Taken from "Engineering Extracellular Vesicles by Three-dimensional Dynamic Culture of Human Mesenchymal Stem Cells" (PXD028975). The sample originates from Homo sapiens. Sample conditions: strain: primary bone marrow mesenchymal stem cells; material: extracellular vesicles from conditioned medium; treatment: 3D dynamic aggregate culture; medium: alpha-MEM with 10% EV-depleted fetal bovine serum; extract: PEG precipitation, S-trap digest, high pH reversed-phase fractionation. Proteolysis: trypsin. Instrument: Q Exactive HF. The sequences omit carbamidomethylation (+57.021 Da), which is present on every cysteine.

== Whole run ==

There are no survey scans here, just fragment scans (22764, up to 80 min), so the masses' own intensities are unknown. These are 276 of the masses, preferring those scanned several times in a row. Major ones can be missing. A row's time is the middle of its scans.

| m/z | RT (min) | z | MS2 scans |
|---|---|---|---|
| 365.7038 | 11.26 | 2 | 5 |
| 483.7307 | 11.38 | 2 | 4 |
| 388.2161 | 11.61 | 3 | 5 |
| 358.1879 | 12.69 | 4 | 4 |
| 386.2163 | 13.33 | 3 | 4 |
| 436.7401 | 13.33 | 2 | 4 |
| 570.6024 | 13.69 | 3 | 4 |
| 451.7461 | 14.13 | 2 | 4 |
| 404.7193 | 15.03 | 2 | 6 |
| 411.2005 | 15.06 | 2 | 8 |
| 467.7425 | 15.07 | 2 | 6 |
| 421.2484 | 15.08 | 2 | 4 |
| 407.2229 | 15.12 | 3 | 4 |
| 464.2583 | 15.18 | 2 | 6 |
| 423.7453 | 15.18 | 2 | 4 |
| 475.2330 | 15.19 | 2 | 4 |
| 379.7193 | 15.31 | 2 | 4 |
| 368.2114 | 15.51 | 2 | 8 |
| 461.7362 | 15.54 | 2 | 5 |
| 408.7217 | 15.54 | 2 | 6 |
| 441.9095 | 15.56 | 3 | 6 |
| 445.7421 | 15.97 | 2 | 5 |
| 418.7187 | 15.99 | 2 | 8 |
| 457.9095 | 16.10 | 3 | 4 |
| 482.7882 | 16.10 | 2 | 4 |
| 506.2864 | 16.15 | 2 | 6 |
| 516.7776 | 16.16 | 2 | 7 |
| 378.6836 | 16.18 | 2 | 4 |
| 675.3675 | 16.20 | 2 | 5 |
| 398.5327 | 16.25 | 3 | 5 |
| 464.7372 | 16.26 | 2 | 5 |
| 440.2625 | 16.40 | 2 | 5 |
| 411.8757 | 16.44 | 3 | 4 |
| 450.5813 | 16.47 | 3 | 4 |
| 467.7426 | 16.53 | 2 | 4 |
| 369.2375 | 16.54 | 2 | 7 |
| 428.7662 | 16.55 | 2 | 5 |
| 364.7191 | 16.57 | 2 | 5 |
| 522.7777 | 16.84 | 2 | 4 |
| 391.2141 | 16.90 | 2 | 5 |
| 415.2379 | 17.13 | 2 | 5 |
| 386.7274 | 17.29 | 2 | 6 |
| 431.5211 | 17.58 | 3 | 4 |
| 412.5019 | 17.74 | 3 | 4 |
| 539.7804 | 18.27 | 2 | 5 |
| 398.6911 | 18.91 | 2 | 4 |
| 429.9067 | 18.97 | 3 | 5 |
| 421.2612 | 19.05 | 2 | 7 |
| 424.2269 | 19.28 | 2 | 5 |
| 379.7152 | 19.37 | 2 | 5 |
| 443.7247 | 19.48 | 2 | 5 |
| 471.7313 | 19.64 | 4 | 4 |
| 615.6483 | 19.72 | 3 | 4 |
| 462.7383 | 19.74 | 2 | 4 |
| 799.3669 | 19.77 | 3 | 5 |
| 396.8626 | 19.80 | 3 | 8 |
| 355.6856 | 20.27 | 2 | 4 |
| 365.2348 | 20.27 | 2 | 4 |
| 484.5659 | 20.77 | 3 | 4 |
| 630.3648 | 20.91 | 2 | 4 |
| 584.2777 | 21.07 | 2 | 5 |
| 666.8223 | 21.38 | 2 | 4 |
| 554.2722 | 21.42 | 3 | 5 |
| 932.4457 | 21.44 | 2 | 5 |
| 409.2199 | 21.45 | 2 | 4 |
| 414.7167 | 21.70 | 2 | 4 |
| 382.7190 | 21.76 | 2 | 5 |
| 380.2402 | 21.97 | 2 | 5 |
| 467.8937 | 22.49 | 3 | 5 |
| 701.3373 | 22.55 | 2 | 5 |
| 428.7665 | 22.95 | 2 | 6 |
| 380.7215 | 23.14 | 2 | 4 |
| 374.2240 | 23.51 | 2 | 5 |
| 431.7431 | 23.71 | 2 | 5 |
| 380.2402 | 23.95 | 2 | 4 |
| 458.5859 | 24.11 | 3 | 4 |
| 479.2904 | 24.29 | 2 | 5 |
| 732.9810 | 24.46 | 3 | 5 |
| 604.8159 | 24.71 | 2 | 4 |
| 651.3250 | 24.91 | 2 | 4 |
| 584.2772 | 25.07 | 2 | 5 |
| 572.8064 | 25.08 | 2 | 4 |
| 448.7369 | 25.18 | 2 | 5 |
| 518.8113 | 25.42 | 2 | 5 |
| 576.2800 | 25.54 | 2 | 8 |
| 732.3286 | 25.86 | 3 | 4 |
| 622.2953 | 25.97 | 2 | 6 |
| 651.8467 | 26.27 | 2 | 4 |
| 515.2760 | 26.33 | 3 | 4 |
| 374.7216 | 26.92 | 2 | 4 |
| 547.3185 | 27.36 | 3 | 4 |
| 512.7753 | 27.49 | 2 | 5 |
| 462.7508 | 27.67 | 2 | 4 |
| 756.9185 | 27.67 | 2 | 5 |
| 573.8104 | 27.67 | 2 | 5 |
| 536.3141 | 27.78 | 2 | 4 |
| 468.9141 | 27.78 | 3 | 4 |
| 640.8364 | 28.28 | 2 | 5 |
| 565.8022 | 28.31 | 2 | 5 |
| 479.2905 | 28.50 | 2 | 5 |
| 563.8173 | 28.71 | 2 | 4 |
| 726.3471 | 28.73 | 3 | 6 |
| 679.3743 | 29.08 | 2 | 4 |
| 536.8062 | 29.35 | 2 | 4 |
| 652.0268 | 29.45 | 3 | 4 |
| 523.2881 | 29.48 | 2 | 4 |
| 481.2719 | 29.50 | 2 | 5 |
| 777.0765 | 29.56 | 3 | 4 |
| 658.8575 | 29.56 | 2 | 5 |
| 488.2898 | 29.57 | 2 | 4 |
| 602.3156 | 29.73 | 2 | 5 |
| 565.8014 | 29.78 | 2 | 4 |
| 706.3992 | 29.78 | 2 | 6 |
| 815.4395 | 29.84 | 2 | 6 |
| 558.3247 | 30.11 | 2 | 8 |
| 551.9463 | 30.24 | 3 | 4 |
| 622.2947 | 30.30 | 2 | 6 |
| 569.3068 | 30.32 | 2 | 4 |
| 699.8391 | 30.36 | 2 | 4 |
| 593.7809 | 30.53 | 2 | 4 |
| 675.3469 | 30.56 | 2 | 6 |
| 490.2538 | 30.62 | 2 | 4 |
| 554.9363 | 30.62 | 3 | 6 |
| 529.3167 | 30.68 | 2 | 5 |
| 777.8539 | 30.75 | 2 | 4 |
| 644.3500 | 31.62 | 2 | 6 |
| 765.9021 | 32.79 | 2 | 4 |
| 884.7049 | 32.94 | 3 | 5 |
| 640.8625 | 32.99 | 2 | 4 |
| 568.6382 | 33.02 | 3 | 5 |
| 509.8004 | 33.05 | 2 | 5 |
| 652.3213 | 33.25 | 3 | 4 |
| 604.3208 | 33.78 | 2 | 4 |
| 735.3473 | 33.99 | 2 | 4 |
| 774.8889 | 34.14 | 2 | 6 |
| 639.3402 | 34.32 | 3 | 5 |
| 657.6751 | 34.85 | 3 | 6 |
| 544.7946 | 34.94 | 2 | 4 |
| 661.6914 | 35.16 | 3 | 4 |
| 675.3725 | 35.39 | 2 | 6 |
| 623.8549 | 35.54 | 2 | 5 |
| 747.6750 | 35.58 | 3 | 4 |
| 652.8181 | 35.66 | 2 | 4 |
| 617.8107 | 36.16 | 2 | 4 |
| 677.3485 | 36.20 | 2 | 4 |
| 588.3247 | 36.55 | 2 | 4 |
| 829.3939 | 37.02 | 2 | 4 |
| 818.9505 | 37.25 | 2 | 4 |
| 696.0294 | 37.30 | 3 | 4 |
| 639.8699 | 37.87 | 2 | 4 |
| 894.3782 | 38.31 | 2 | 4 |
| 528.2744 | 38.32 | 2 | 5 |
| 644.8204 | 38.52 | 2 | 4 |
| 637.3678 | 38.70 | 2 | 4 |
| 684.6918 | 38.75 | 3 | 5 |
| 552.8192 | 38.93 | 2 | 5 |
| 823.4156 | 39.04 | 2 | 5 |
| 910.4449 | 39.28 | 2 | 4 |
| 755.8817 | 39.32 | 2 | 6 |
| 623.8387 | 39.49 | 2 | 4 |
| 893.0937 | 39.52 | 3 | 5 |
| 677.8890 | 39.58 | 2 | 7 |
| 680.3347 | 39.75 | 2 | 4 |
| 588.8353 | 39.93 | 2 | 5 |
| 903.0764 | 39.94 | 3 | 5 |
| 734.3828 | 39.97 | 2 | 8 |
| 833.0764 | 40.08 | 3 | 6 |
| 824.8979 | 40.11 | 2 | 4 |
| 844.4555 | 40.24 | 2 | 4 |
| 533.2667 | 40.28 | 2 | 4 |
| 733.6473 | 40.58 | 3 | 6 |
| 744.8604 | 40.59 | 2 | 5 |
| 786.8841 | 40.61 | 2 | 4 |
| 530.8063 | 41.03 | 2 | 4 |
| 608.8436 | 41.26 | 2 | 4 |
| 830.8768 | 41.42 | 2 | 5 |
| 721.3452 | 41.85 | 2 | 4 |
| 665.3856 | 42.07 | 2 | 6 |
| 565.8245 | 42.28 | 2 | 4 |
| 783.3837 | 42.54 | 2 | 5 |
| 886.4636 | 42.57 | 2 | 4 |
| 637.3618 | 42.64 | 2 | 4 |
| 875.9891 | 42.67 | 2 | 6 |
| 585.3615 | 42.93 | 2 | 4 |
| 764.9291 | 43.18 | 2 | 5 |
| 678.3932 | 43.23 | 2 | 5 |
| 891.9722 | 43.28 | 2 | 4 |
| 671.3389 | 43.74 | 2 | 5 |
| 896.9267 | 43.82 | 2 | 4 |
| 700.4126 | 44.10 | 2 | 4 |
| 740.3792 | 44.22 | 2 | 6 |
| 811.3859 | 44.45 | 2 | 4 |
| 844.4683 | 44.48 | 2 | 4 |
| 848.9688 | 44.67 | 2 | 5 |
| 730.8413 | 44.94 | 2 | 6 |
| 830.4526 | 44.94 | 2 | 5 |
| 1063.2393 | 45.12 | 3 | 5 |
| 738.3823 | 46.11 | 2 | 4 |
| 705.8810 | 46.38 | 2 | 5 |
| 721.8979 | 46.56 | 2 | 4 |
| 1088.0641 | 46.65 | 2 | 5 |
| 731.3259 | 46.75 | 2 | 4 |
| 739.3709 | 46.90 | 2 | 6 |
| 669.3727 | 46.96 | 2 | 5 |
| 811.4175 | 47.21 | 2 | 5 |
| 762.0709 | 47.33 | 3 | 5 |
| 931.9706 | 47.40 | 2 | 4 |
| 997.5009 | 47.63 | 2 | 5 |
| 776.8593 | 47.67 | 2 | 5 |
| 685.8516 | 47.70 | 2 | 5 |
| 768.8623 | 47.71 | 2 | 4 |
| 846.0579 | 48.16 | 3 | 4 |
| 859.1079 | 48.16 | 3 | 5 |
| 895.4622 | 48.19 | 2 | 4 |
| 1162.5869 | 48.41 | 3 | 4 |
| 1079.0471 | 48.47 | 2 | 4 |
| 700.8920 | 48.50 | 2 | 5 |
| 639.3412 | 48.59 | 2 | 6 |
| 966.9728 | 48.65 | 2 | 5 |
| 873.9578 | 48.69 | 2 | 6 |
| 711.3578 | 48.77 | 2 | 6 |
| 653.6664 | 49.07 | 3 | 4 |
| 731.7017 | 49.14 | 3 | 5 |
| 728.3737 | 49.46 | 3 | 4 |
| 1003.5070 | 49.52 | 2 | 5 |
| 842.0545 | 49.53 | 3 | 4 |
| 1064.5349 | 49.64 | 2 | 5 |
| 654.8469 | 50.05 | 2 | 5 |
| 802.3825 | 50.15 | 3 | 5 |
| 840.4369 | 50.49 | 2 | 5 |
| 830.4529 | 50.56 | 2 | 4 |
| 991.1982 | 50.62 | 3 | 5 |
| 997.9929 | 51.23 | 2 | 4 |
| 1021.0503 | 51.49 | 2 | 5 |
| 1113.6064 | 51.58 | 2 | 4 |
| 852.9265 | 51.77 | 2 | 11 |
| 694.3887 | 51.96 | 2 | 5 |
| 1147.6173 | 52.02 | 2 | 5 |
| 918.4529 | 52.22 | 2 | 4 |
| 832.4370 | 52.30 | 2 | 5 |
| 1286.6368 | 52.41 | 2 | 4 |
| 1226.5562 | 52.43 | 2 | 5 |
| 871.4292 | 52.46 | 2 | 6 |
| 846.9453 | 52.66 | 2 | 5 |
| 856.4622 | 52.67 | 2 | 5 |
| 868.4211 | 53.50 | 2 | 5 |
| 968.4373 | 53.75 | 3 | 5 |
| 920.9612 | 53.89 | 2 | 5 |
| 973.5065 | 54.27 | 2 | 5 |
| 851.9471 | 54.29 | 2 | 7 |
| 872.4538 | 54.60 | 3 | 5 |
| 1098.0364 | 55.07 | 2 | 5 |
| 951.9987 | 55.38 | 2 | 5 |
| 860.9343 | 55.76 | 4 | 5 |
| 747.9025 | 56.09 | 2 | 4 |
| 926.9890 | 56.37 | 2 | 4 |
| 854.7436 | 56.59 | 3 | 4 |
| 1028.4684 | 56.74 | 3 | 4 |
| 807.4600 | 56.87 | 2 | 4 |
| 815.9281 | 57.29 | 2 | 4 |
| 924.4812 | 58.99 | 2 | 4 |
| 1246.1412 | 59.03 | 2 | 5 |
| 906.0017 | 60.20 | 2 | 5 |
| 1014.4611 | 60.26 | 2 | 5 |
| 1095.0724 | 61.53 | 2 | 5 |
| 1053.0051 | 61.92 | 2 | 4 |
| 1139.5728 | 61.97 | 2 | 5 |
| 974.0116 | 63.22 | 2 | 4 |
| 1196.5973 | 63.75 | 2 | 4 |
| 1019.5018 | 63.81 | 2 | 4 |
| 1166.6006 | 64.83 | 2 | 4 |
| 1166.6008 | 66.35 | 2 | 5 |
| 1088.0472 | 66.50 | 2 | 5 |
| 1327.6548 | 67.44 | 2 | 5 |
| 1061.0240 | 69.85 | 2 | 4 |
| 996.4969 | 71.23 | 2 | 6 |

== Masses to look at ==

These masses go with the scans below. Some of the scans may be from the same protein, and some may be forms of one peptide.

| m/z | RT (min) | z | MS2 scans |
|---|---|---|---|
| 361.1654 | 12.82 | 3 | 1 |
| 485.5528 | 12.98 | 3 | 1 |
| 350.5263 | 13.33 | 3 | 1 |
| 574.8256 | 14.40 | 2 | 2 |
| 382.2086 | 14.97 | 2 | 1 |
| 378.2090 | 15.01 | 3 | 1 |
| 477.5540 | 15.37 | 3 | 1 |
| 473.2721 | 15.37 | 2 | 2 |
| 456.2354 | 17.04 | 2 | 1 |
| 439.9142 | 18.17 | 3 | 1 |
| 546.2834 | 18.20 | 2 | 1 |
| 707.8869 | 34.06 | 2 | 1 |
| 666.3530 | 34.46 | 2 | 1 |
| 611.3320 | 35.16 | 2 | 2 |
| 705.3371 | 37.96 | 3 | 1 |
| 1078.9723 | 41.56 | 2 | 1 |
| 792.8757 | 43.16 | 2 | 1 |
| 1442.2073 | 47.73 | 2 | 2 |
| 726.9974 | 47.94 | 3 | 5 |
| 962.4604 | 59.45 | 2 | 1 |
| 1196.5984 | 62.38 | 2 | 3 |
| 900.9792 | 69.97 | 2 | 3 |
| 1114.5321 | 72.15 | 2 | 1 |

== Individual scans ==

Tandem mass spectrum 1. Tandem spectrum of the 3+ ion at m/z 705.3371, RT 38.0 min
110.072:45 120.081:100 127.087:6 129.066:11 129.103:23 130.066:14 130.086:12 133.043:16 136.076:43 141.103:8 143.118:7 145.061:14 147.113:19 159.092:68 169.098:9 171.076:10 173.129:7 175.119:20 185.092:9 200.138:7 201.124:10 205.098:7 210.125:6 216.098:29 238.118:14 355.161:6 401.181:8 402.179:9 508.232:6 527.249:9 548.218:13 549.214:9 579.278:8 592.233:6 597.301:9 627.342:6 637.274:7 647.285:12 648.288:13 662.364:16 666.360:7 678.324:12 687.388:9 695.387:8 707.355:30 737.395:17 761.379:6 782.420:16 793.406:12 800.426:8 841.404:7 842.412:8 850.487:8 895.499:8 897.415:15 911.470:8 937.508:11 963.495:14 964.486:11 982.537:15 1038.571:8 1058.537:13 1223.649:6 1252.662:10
Identified fragments:
147.113: y1 +K
911.470: y7
1058.537: y8 +F
216.098: b2 +TN
402.179: b3 +W
129.103: y1-H2O
130.086: y1-NH3
355.161: internal PAGE
110.072: immonium H
120.081: immonium F
136.076: immonium Y
159.092: immonium W
Candidate: TNWSPAGENVFSYHITYK
Probability correct: 0.90
Lower-ranked matches: none

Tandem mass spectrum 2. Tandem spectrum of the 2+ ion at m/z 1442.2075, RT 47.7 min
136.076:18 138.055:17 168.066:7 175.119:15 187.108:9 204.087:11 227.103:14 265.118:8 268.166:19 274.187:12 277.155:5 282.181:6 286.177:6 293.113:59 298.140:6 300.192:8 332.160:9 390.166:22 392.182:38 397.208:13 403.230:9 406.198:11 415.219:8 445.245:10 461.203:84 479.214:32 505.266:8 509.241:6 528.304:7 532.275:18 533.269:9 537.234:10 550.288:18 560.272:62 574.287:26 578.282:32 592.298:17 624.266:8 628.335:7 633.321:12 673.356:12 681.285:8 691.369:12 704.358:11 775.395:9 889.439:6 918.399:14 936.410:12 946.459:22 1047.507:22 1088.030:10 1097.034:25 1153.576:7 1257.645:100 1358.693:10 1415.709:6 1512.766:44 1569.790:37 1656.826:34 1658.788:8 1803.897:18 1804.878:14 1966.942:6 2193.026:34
Identified fragments:
175.119: y1 +R
274.187: y2 +V
403.230: y3 +E
532.275: y4 +E
633.321: y5 +T
704.358: y6 +A
775.395: y7 +A
889.439: y8 +N
946.459: y9 +G
1047.507: y10 +T
1257.645: y12 +PL
1358.693: y13 +T
1415.709: y14 +G
1512.766: y15 +P
1569.790: y16 +G
1656.826: y17 +S
1803.897: y18 +F
1966.942: y19 +Y
1097.034: y21²⁺ +PE
1153.576: y22²⁺ +I
293.113: b2 +YE
392.182: b3 +V
479.214: b4 +S
578.282: b5 +V
691.369: b6 +I
1088.030: y21-H2O²⁺
461.203: b4-H2O
560.272: b5-H2O
673.356: b6-H2O
265.118: a2
550.288: a5
187.108: internal VS
227.103: internal PE
268.166: internal VSV-H2O
282.181: internal SVI-H2O
286.177: internal VSV
300.192: internal SVI
390.166: internal PEY
415.219: internal EVSV
537.234: internal PEYF
624.266: internal PEYFS
681.285: internal PEYFSG
136.076: immonium Y
Candidate: YEVSVIPEYFSGPGTPLTGNAATEEVR
Probability correct: 0.99
Lower-ranked matches: none

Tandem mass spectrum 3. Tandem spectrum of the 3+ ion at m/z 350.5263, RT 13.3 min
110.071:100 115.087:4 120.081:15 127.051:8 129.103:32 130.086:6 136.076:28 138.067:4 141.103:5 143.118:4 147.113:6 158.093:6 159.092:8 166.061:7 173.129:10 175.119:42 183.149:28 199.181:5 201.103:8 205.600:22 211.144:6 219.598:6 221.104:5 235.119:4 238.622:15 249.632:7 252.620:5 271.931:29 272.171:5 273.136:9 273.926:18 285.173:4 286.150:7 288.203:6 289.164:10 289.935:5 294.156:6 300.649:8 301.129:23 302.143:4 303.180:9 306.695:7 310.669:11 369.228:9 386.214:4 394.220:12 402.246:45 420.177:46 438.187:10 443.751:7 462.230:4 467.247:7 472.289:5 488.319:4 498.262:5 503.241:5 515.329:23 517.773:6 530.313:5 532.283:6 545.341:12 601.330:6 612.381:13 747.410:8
Identified fragments:
175.119: y1 +R
303.180: y2 +Q
402.246: y3 +V
515.329: y4 +I
612.381: y5 +P
306.695: y5²⁺
301.129: b2 +HY
438.187: b3 +H
219.598: b3²⁺
158.093: y1-NH3
286.150: y2-NH3
420.177: b3-H2O
273.136: a2
183.149: internal PI-CO
211.144: internal PI
235.119: internal HP
110.071: immonium H
136.076: immonium Y
Candidate: HYHPIVQR
Probability correct: 0.99
Lower-ranked matches: none

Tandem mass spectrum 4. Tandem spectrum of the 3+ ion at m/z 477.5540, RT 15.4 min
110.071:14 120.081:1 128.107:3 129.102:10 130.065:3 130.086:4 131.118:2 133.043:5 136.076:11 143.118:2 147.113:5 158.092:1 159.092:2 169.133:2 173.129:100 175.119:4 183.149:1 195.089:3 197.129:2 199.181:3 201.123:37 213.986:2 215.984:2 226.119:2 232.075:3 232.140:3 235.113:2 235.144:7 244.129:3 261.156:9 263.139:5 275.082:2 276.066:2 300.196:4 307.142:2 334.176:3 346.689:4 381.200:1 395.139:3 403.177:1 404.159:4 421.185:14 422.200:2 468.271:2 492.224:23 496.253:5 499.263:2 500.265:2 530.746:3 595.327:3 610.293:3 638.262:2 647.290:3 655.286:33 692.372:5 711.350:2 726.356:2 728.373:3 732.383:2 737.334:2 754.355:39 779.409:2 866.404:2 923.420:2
Identified fragments:
175.119: y1 +R
232.140: y2 +G
866.404: y8
923.420: y9 +G
530.746: y10²⁺ +H
492.224: b9²⁺
158.092: y1-NH3
110.071: immonium H
133.043: immonium C(cam)
136.076: immonium Y
Candidate: ICPHGPGYTTDGR
Probability correct: 0.90
Lower-ranked matches: none

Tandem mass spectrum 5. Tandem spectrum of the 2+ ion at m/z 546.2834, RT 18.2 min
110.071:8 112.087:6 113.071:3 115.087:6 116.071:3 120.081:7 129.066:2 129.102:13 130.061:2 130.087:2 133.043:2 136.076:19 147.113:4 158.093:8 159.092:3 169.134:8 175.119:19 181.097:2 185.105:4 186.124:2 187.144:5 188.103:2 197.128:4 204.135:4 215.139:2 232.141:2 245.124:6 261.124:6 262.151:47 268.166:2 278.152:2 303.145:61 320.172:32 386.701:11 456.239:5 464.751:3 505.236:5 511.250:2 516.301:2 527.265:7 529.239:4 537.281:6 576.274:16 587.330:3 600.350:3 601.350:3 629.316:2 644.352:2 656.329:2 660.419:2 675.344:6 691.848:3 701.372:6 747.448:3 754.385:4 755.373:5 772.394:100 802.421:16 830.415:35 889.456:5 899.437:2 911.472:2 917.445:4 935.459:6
Identified fragments:
175.119: y1 +R
262.151: y2 +S
505.236: y5 +GGE
576.274: y6 +A
675.344: y7 +V
772.394: y8 +P
386.701: y8²⁺
464.751: y9²⁺ +R
320.172: b2 +YR
587.330: b5 +PVA
644.352: b6 +G
701.372: b7 +G
830.415: b8 +E
917.445: b9 +S
158.093: y1-NH3
245.124: y2-NH3
754.385: y8-H2O
755.373: y8-NH3
911.472: y9-NH3
456.239: y9-NH3²⁺
303.145: b2-NH3
899.437: b9-H2O
802.421: a8
889.456: a9
537.281: prec-H2O²⁺
129.066: internal AG
169.134: internal PV-CO
197.128: internal PV
268.166: internal PVA
511.250: internal PVAGGE
112.087: immonium R-NH3
136.076: immonium Y
Candidate: YRPVAGGESR
Probability correct: 0.99
Lower-ranked matches: none

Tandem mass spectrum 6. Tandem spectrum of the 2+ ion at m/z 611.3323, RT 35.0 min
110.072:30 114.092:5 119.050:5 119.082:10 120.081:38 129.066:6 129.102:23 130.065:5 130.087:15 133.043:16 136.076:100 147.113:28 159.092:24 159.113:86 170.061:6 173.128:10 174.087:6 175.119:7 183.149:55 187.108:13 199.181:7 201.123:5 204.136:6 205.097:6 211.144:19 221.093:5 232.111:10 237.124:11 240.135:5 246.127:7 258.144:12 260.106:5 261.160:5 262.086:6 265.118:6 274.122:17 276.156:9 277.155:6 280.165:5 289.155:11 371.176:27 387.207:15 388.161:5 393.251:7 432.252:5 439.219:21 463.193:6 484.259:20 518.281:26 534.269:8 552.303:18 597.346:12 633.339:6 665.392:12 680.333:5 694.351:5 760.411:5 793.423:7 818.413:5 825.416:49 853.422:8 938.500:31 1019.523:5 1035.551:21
Identified fragments:
147.113: y1 +K
276.156: y2 +E
439.219: y3 +Y
552.303: y4 +L
665.392: y5 +I
825.416: y6 +C
938.500: y7 +L
1035.551: y8 +P
518.281: y8²⁺
187.108: b2 +SV
129.102: y1-H2O
130.087: y1-NH3
258.144: y2-H2O
159.113: a2
183.149: internal PL-CO
211.144: internal PL
246.127: internal LC-CO
274.122: internal LC
277.155: internal LY
371.176: internal PLC
387.207: internal LCI
484.259: internal PLCI
597.346: internal PLCIL
760.411: internal PLCILY
133.043: immonium C(cam)
136.076: immonium Y
Candidate: SVPLCILYEK
Probability correct: 0.99
Lower-ranked matches: none

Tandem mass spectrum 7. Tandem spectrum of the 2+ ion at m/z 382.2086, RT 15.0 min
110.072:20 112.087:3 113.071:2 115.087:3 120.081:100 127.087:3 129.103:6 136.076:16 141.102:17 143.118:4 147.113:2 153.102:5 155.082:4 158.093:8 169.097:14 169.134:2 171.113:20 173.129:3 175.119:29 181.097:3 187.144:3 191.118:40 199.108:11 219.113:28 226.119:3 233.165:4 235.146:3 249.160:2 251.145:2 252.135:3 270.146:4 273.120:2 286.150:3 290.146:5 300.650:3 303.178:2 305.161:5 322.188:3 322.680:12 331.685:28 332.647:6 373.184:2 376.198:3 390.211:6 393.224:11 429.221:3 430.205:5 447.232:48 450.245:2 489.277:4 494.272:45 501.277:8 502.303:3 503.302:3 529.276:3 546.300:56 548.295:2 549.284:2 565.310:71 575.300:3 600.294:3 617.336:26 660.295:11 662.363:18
Identified fragments:
175.119: y1 +R
322.188: y2 +F
393.224: y3 +A
494.272: y4 +T
565.310: y5 +A
662.363: y6 +P
331.685: y6²⁺
199.108: b2 +TP
270.146: b3 +A
158.093: y1-NH3
305.161: y2-NH3
376.198: y3-NH3
322.680: y6-H2O²⁺
181.097: b2-H2O
252.135: b3-H2O
171.113: a2
141.102: internal PA-CO
169.097: internal PA
191.118: internal AF-CO
219.113: internal AF
112.087: immonium R-NH3
120.081: immonium F
Candidate: TPATAFR
Probability correct: 0.99
Lower-ranked matches: none

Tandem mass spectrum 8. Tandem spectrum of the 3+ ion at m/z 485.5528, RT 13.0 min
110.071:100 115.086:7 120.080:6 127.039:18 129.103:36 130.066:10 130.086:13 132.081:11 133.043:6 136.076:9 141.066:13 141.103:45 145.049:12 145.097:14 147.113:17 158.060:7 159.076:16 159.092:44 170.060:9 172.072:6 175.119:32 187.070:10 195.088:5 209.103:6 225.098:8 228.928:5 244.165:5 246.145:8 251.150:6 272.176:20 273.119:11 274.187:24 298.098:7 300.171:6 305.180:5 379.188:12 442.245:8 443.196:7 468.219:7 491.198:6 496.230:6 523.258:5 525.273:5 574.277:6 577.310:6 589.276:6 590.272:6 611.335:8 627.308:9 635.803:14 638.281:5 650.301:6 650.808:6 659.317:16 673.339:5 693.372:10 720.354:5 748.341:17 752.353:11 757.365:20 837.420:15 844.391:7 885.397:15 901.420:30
Identified fragments:
147.113: y1 +K
611.335: y5
298.098: b2 +HC
491.198: b7²⁺
129.103: y1-H2O
130.086: y1-NH3
650.301: y10-H2O²⁺
496.230: internal TWHA
110.071: immonium H
133.043: immonium C(cam)
159.092: immonium W
650.808: y10-H2O²⁺ 13C
Candidate: HCMQTWHAQQK
Probability correct: 0.90
Lower-ranked matches: none

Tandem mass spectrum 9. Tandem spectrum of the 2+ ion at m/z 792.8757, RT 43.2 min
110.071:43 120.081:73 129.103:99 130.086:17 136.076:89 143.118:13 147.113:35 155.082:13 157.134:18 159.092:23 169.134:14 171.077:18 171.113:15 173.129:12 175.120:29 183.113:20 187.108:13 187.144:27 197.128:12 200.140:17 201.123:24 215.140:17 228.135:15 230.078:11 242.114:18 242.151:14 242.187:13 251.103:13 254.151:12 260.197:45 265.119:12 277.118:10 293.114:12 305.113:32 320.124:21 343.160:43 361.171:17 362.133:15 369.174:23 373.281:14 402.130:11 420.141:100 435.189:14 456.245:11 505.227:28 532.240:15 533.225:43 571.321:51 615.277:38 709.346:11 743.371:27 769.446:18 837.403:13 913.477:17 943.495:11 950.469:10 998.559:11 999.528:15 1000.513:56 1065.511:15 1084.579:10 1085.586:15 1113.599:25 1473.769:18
Identified fragments:
175.120: y1 +R
709.346: y5
837.403: y6 +Q
1065.511: y8 +DL
320.124: b3 +FDG
120.081: immonium F
136.076: immonium Y
159.092: immonium W
Candidate: FDGSIDLQANWYR
Probability correct: 0.99
Lower-ranked matches: none

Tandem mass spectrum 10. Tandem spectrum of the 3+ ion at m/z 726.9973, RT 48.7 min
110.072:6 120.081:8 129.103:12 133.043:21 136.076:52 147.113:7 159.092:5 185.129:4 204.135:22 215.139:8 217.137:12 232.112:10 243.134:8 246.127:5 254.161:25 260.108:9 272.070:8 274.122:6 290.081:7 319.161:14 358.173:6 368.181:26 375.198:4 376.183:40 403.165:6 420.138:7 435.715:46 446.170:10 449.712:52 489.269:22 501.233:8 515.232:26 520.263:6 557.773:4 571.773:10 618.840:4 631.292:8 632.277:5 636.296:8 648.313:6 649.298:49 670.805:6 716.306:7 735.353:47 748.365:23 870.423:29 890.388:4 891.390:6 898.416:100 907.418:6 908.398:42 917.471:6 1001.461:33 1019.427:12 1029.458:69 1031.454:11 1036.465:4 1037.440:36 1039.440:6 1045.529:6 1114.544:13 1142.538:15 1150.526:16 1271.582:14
Identified fragments: none made
Candidate: no reliable match
Some peaks fit a peptide that may have been co-isolated: RPHETGGYMLECVCLGNGK/3 at m/z 726.67, with y1 147.113, y2 204.135, b2 254.161, y4 375.198, b4 520.263, y6 648.313, b7 735.353, b8 898.416, y8 907.418, b9 1029.458, b10 1142.538, b11 1271.582

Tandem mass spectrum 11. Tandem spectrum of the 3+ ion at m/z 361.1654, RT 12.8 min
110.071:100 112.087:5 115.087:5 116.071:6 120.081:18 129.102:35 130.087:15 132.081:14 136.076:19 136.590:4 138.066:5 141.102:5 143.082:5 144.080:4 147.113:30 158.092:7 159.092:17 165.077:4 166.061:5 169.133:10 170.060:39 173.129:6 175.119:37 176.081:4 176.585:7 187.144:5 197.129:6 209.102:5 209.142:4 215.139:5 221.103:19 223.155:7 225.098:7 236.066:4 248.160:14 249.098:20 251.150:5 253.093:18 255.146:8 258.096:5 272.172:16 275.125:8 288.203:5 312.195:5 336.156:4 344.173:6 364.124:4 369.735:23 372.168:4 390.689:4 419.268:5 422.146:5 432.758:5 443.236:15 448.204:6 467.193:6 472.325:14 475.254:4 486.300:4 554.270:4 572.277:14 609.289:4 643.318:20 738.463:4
Identified fragments:
175.119: y1 +R
272.172: y2 +P
136.590: y2²⁺
443.236: y4 +GN
572.277: y5 +E
643.318: y6 +A
390.689: y7²⁺ +H
448.204: y8²⁺ +D
158.092: y1-NH3
255.146: y2-NH3
554.270: y5-H2O
110.071: immonium H
112.087: immonium R-NH3
159.092: immonium W
Candidate: WDHAEGNPR
Probability correct: 0.99
Lower-ranked matches: none

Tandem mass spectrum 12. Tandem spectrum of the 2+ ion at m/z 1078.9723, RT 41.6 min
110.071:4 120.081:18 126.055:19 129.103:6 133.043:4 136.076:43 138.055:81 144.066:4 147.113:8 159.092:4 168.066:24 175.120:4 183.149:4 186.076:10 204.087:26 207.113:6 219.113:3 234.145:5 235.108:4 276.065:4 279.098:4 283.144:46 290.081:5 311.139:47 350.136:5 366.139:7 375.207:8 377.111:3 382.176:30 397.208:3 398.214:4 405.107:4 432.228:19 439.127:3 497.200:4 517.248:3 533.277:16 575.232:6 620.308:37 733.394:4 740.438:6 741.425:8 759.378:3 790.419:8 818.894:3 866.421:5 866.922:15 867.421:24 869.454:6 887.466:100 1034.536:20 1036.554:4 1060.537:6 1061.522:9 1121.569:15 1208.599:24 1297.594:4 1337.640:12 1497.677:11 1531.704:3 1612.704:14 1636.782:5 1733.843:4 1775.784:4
Identified fragments:
147.113: y1 +K
375.207: y3 +PM
432.228: y4 +G
533.277: y5 +T
620.308: y6 +S
733.394: y7 +I
790.419: y8 +G
1208.599: y12
1337.640: y13 +E
1497.677: y14 +C
1612.704: y15 +D
311.139: b2 +YF
382.176: b3 +A
129.103: y1-H2O
283.144: a2
207.113: internal AY-CO
219.113: internal FA
235.108: internal AY
276.065: internal DC
279.098: internal YD
290.081: internal CE
350.136: internal AYD
405.107: internal DCE
439.127: internal YDC
120.081: immonium F
133.043: immonium C(cam)
136.076: immonium Y
Candidate: YFAYDCEASFP[Oxidation]GISTGPMK
Probability correct: 0.99
Lower-ranked matches: none

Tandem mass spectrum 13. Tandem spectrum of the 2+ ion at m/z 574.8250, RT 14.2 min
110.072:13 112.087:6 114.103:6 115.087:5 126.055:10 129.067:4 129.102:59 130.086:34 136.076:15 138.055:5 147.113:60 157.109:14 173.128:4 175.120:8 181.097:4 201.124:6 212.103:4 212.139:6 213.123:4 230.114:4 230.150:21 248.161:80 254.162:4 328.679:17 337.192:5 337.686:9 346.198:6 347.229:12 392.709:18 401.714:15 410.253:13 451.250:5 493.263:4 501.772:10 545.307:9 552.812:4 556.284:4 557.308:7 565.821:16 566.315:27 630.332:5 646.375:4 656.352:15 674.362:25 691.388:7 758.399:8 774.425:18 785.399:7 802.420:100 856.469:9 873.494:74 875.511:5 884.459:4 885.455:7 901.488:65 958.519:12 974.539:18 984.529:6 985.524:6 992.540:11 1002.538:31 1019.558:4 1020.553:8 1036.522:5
Identified fragments:
147.113: y1 +K
248.161: y2 +T
347.229: y3 +V
992.540: y9
254.162: b2 +RP
410.253: b4 +GV
674.362: b6 +YT
337.686: b6²⁺
802.420: b7 +Q
401.714: b7²⁺
901.488: b8 +V
451.250: b8²⁺
1002.538: b9 +T
501.772: b9²⁺
129.102: y1-H2O
130.086: y1-NH3
230.150: y2-H2O
974.539: y9-H2O
556.284: b5-NH3
656.352: b6-H2O
328.679: b6-H2O²⁺
785.399: b7-NH3
392.709: b7-H2O²⁺
884.459: b8-NH3
984.529: b9-H2O
493.263: b9-NH3²⁺
774.425: a7
873.494: a8
565.821: prec-H2O²⁺
566.315: prec-NH3²⁺
173.128: internal VT-CO
201.124: internal VT
212.103: internal TQ-H2O
230.114: internal TQ
112.087: immonium R-NH3
136.076: immonium Y
985.524: b9-H2O 13C
Candidate: RPGVYTQVTK
Probability correct: 0.99
Lower-ranked matches: none

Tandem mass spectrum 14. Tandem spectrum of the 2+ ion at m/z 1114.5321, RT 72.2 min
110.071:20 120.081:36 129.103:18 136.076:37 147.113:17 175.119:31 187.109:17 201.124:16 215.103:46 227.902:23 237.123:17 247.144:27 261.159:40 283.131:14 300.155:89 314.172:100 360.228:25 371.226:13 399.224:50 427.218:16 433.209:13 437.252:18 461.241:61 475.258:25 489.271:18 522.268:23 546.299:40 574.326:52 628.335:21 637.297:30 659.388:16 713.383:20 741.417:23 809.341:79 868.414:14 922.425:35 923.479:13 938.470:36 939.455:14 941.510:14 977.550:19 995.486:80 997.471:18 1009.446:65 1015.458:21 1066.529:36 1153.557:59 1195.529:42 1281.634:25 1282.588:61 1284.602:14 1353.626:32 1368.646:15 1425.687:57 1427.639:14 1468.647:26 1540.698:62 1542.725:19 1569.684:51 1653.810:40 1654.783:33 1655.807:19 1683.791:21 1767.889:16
Identified fragments:
147.113: y1 +K
261.159: y2 +N
522.268: y4 +NF
637.297: y5 +D
809.341: y7 +GD
922.425: y8 +I
1009.446: y9 +S
1195.529: y10 +W
1282.588: y11 +S
1353.626: y12 +A
1468.647: y13 +D
1569.684: y14 +T
300.155: b3 +ADI
399.224: b4 +V
546.299: b5 +F
659.388: b6 +L
129.103: y1-H2O
360.228: internal IVF
475.258: internal DIVF
120.081: immonium F
Candidate: ADIVFLTDASWSIGDDNFNK
Probability correct: 0.99
Lower-ranked matches: none
Looks chimeric with: DVVFLIDGSQSAGPEFQYVR/2 at m/z 1114.06, with y1 175.119, b2 215.103, b3 314.172, y3 437.252, b4 461.241, b5 574.326, y7 938.470, y9 1066.529, y13 1425.687, y14 1540.698

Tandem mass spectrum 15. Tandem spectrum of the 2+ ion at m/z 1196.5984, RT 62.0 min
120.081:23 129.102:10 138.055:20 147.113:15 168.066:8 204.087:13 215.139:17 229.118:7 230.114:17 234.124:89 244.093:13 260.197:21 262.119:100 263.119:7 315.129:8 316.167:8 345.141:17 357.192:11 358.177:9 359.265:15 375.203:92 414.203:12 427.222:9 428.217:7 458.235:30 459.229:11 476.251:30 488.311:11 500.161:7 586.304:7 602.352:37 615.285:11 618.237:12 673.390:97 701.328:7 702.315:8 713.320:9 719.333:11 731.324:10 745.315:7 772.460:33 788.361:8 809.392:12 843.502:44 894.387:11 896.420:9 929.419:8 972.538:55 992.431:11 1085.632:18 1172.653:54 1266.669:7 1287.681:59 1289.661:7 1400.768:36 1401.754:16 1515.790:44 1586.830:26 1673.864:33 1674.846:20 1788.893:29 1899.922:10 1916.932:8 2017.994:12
Identified fragments:
147.113: y1 +K
260.197: y2 +L
359.265: y3 +V
488.311: y4 +E
602.352: y5 +N
673.390: y6 +A
772.460: y7 +V
843.502: y8 +A
972.538: y9 +E
1085.632: y10 +I
1172.653: y11 +S
1287.681: y12 +D
1400.768: y13 +L
1515.790: y14 +D
1586.830: y15 +A
1673.864: y16 +S
1788.893: y17 +D
1916.932: y18 +Q
2017.994: y19 +T
262.119: b2 +NF
375.203: b3 +L
476.251: b4 +T
719.333: b6 +QD
992.431: b9 +SAD
129.102: y1-H2O
1899.922: y18-NH3
357.192: b3-H2O
358.177: b3-NH3
459.229: b4-NH3
586.304: b5-H2O
701.328: b6-H2O
702.315: b6-NH3
788.361: b7-H2O
234.124: a2
215.139: internal LT
229.118: internal DL
230.114: internal TQ
244.093: internal QD
315.129: internal ANE
345.141: internal TQD
120.081: immonium F
Candidate: NFLTQDSADLDSIEAVANEVLK
Probability correct: 0.99
Lower-ranked matches: none

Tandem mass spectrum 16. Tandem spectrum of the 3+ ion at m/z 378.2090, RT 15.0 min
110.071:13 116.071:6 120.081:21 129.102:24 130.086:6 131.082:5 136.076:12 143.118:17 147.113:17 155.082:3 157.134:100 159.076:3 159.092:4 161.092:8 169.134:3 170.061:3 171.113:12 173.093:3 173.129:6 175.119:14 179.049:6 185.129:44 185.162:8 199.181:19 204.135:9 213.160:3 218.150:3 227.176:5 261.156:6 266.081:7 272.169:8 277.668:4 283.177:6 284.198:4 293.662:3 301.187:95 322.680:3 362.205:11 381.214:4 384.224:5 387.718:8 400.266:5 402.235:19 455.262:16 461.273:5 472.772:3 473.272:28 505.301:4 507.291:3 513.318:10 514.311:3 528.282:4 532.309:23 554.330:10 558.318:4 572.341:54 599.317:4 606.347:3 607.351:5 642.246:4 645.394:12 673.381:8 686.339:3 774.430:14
Identified fragments:
175.119: y1 +R
272.169: y2 +P
400.266: y3 +K
673.381: y5 +CI
774.430: y6 +T
387.718: y6²⁺
472.772: y8²⁺ +GI
161.092: a2
Candidate: TSGITCIKPR
Probability correct: 0.90
Lower-ranked matches: none

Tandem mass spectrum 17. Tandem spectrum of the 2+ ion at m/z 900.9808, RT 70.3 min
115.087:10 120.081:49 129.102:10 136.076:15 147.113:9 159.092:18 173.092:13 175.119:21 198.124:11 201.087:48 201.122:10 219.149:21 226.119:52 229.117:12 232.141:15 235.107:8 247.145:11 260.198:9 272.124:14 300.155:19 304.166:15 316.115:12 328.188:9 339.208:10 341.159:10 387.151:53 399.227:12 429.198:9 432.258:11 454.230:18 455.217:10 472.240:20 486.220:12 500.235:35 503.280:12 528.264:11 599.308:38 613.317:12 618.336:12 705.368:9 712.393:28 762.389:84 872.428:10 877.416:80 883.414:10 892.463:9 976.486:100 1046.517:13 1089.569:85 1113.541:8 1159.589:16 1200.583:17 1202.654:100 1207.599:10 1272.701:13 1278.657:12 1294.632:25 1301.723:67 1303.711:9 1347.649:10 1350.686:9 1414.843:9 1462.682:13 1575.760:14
Identified fragments:
175.119: y1 +R
232.141: y2 +G
432.258: y4 +SI
618.336: y5 +W
705.368: y6 +S
762.389: y7 +G
877.416: y8 +D
976.486: y9 +V
1089.569: y10 +L
1202.654: y11 +L
1301.723: y12 +V
201.087: b2 +AE
272.124: b3 +A
387.151: b4 +D
500.235: b5 +I
599.308: b6 +V
712.393: b7 +L
173.092: a2
472.240: a5
892.463: prec-NH3²⁺
201.122: internal SI
229.117: internal DI
300.155: internal ADI
316.115: internal EAD
328.188: internal DIV
399.227: internal ADIV
429.198: internal EADI
159.092: immonium W
Candidate: AEADIVLLVDGSWSIGR
Probability correct: 0.99
Lower-ranked matches: none

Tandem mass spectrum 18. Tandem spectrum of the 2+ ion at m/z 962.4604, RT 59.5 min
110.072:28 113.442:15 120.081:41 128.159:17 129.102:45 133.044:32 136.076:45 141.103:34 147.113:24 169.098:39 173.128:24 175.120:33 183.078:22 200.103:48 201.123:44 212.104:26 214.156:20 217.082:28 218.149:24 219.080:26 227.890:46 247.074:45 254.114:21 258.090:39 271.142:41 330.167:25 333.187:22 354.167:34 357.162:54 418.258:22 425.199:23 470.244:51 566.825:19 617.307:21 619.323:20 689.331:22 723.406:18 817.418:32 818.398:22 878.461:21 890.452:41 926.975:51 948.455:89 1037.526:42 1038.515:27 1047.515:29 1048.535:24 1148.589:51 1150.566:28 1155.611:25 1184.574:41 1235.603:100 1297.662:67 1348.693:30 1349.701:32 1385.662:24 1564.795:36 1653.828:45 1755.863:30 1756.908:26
Identified fragments:
175.120: y1 +R
333.187: y3 +TG
817.418: y7
948.455: y8 +M
1047.515: y9 +V
1148.589: y10 +T
1235.603: y11 +S
1348.693: y12 +L
1564.795: y14 +SE
247.074: b2 +DM
689.331: b6
219.080: a2
330.167: internal LSE
1349.701: y12 13C
Candidate: DMLSELSTVMNEQITGR
Probability correct: 0.99
Lower-ranked matches: none
Looks chimeric with: QAAPCVLFFDELDSIAK/2 at m/z 962.48, with y1 147.113, b2 200.103, y2 218.149, b3 271.142, y8 890.452, y11 1297.662, y14 1653.828

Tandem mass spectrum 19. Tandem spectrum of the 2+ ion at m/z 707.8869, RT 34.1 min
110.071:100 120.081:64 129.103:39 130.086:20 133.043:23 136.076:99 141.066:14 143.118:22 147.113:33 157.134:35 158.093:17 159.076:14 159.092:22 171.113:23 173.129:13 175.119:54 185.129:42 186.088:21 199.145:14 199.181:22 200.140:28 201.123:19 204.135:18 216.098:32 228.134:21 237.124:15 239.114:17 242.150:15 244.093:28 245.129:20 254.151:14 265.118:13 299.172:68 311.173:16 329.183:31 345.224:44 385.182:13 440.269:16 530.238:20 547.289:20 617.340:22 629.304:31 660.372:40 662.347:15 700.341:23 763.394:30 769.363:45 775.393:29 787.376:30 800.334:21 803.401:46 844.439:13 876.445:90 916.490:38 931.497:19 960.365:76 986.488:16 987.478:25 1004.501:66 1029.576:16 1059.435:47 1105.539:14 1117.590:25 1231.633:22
Identified fragments:
175.119: y1 +R
617.340: y7
803.401: y9 +AD
916.490: y10 +I
1029.576: y11 +L
171.113: b2 +AV
158.093: y1-NH3
245.129: y2-NH3
143.118: a2
Candidate: AVSQLIADAGIGGSR
Probability correct: 0.90
Lower-ranked matches: none
Looks chimeric with: IANLQTDLSDGLR/2 at m/z 708.38, with b2 185.129, b3 299.172, y3 345.224, y5 547.289, y6 660.372, y7 775.393, y8 876.445, y9 1004.501, y10 1117.590, y11 1231.633

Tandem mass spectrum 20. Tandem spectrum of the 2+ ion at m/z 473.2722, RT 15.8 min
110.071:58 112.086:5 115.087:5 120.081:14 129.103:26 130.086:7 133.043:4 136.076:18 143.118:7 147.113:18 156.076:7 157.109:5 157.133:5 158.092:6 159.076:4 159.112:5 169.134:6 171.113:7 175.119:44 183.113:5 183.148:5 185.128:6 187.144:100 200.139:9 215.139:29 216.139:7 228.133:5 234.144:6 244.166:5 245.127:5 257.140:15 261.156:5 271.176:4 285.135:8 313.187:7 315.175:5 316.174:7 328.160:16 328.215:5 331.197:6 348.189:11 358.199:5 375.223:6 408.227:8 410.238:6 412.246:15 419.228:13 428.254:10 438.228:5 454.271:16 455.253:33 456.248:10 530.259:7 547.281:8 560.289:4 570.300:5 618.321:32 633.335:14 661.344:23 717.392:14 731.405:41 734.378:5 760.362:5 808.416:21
Identified fragments:
147.113: y1 +K
234.144: y2 +S
348.189: y3 +N
419.228: y4 +A
547.281: y5 +Q
618.321: y6 +A
731.405: y7 +L
215.139: b2 +TL
129.103: y1-H2O
130.086: y1-NH3
530.259: y5-NH3
187.144: a2
313.187: internal LAQ
Candidate: TLLAQANSK
Probability correct: 0.99
Lower-ranked matches: none

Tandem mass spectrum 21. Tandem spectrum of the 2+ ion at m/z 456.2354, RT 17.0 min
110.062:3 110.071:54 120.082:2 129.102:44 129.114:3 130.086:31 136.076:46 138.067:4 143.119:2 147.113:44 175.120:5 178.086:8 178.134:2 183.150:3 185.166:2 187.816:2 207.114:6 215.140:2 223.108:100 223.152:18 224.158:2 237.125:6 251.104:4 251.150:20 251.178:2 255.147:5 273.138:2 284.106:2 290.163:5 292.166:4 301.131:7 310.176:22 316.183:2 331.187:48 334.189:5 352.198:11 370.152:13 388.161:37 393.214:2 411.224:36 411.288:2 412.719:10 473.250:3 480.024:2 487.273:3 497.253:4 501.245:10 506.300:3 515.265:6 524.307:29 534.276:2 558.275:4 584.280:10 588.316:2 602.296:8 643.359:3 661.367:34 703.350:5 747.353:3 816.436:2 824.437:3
Identified fragments:
147.113: y1 +K
310.176: y2 +Y
411.224: y3 +T
524.307: y4 +I
661.367: y5 +H
331.187: y5²⁺
824.437: y6 +Y
412.719: y6²⁺
251.104: b2 +SY
388.161: b3 +H
501.245: b4 +I
602.296: b5 +T
129.102: y1-H2O
130.086: y1-NH3
292.166: y2-H2O
393.214: y3-H2O
506.300: y4-H2O
643.359: y5-H2O
370.152: b3-H2O
584.280: b5-H2O
747.353: b6-H2O
223.108: a2
473.250: a4
215.140: internal IT
251.150: internal HI
301.131: internal YH
334.189: internal HIT-H2O
352.198: internal HIT
515.265: internal YHIT
110.071: immonium H
136.076: immonium Y
Candidate: SYHITYK
Probability correct: 0.99
Lower-ranked matches: none

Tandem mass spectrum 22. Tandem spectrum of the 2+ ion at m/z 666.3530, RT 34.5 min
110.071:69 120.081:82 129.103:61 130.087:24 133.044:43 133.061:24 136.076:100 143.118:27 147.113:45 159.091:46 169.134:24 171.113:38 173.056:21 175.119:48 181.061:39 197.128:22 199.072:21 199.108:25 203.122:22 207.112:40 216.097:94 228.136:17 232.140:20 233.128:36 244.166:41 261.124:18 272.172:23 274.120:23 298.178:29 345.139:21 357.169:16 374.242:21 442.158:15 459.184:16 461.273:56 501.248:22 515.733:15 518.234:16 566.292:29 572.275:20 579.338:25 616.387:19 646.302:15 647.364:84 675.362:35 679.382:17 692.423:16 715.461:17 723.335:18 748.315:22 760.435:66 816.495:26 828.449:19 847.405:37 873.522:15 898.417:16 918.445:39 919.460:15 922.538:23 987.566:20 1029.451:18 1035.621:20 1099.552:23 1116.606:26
Identified fragments:
147.113: y1 +K
374.242: y3 +NL
461.273: y4 +S
760.435: y6 +IW
873.522: y7 +I
987.566: y8 +N
1116.606: y9 +E
216.097: b2 +SQ
345.139: b3 +E
459.184: b4 +N
572.275: b5 +I
129.103: y1-H2O
130.087: y1-NH3
199.072: b2-NH3
442.158: b4-NH3
501.248: internal IWSN
159.091: immonium W
Candidate: SQENIIWSNLK
Probability correct: 0.99
Lower-ranked matches: none

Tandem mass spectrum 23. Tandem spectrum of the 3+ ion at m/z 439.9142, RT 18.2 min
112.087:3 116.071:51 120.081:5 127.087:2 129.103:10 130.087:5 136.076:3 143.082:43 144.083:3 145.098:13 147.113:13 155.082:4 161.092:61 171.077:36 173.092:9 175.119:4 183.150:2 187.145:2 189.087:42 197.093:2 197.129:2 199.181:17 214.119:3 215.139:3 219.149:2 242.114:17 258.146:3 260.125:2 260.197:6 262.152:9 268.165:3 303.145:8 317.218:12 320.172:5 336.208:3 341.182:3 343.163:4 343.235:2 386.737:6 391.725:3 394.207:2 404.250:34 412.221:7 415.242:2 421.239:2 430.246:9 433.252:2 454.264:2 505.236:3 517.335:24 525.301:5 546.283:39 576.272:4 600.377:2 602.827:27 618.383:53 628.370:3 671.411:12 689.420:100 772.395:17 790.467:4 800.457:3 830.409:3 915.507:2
Against scan 5, this peptide measures about 226.17 Da heavier. Shared peaks include scan 5's y1, y2, y5, y6 and y8.
Identified fragments:
175.119: y1 +R
262.152: y2 +S
505.236: y5 +GGE
576.272: y6 +A
772.395: y8 +PV
546.283: y10²⁺ +YR
602.827: y11²⁺ +I
199.181: a2
112.087: immonium R-NH3
136.076: immonium Y
Candidate: IIYRPVAGGESR
Probability correct: 0.99
Lower-ranked matches: none

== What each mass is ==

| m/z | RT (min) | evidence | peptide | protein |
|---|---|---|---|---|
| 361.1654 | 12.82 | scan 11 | WDHAEGNPR | COL12A1 |
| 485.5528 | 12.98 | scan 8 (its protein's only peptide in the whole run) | HCMQTWHAQQK | ARHGEF17 (rests on one peptide) |
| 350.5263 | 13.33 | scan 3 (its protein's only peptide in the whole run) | HYHPIVQR | NOC3L (rests on one peptide) |
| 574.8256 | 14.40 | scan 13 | RPGVYTQVTK | HABP2 |
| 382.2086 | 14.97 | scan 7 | TPATAFR | RELN |
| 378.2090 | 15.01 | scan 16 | TSGITCIKPR | RELN |
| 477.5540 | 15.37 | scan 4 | ICPHGPGYTTDGR | FBN2 |
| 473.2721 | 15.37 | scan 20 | TLLAQANSK | LAMB1 |
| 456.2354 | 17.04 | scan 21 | SYHITYK | COL12A1 |
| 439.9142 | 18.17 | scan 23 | IIYRPVAGGESR | COL12A1 |
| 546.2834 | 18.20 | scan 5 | YRPVAGGESR | COL12A1 |
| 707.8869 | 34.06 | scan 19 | AVSQLIADAGIGGSR | DOCK10 |
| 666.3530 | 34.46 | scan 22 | SQENIIWSNLK | THBS4 |
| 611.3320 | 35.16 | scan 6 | SVPLCILYEK | TGM2 |
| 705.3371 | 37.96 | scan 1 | TNWSPAGENVFSYHITYK | COL12A1 |
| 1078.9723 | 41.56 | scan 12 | YFAYDCEASFP[Oxidation]GISTGPMK | LAMB1 |
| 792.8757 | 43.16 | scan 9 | FDGSIDLQANWYR | RELN |
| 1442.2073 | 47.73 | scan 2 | YEVSVIPEYFSGPGTPLTGNAATEEVR | COL12A1 |
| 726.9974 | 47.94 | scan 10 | unassigned | - |
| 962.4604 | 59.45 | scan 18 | DMLSELSTVMNEQITGR | DOCK10 |
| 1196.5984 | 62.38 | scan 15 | NFLTQDSADLDSIEAVANEVLK | LAMB1 |
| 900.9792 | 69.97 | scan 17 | AEADIVLLVDGSWSIGR | COL12A1 |
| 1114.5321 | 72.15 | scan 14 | ADIVFLTDASWSIGDDNFNK | COL12A1 |

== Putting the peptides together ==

- Scans 1, 2, 5, 11, 14, 17, 21 and 23: 8 peptides of Collagen alpha-1(XII) chain (COL12A1, Q99715). These scans cover residues 650-667, 755-766, 788-814, 1196-1212, 1864-1872 and 2322-2341 of its 3063 residues.
- Scans 7, 9 and 16: 3 peptides of Reelin (RELN, P78509). These scans cover residues 1516-1525, 1570-1576 and 1610-1622 of its 3460 residues.
- Scans 12, 15 and 20: 3 peptides of Laminin subunit beta-1 (LAMB1, P07942). These scans cover residues 165-183, 1509-1530 and 1728-1736 of its 1786 residues.
- Scans 18 and 19: 2 peptides of Dedicator of cytokinesis protein 10 (DOCK10, Q96BY6). These scans cover residues 1613-1627 and 2136-2152 of its 2186 residues.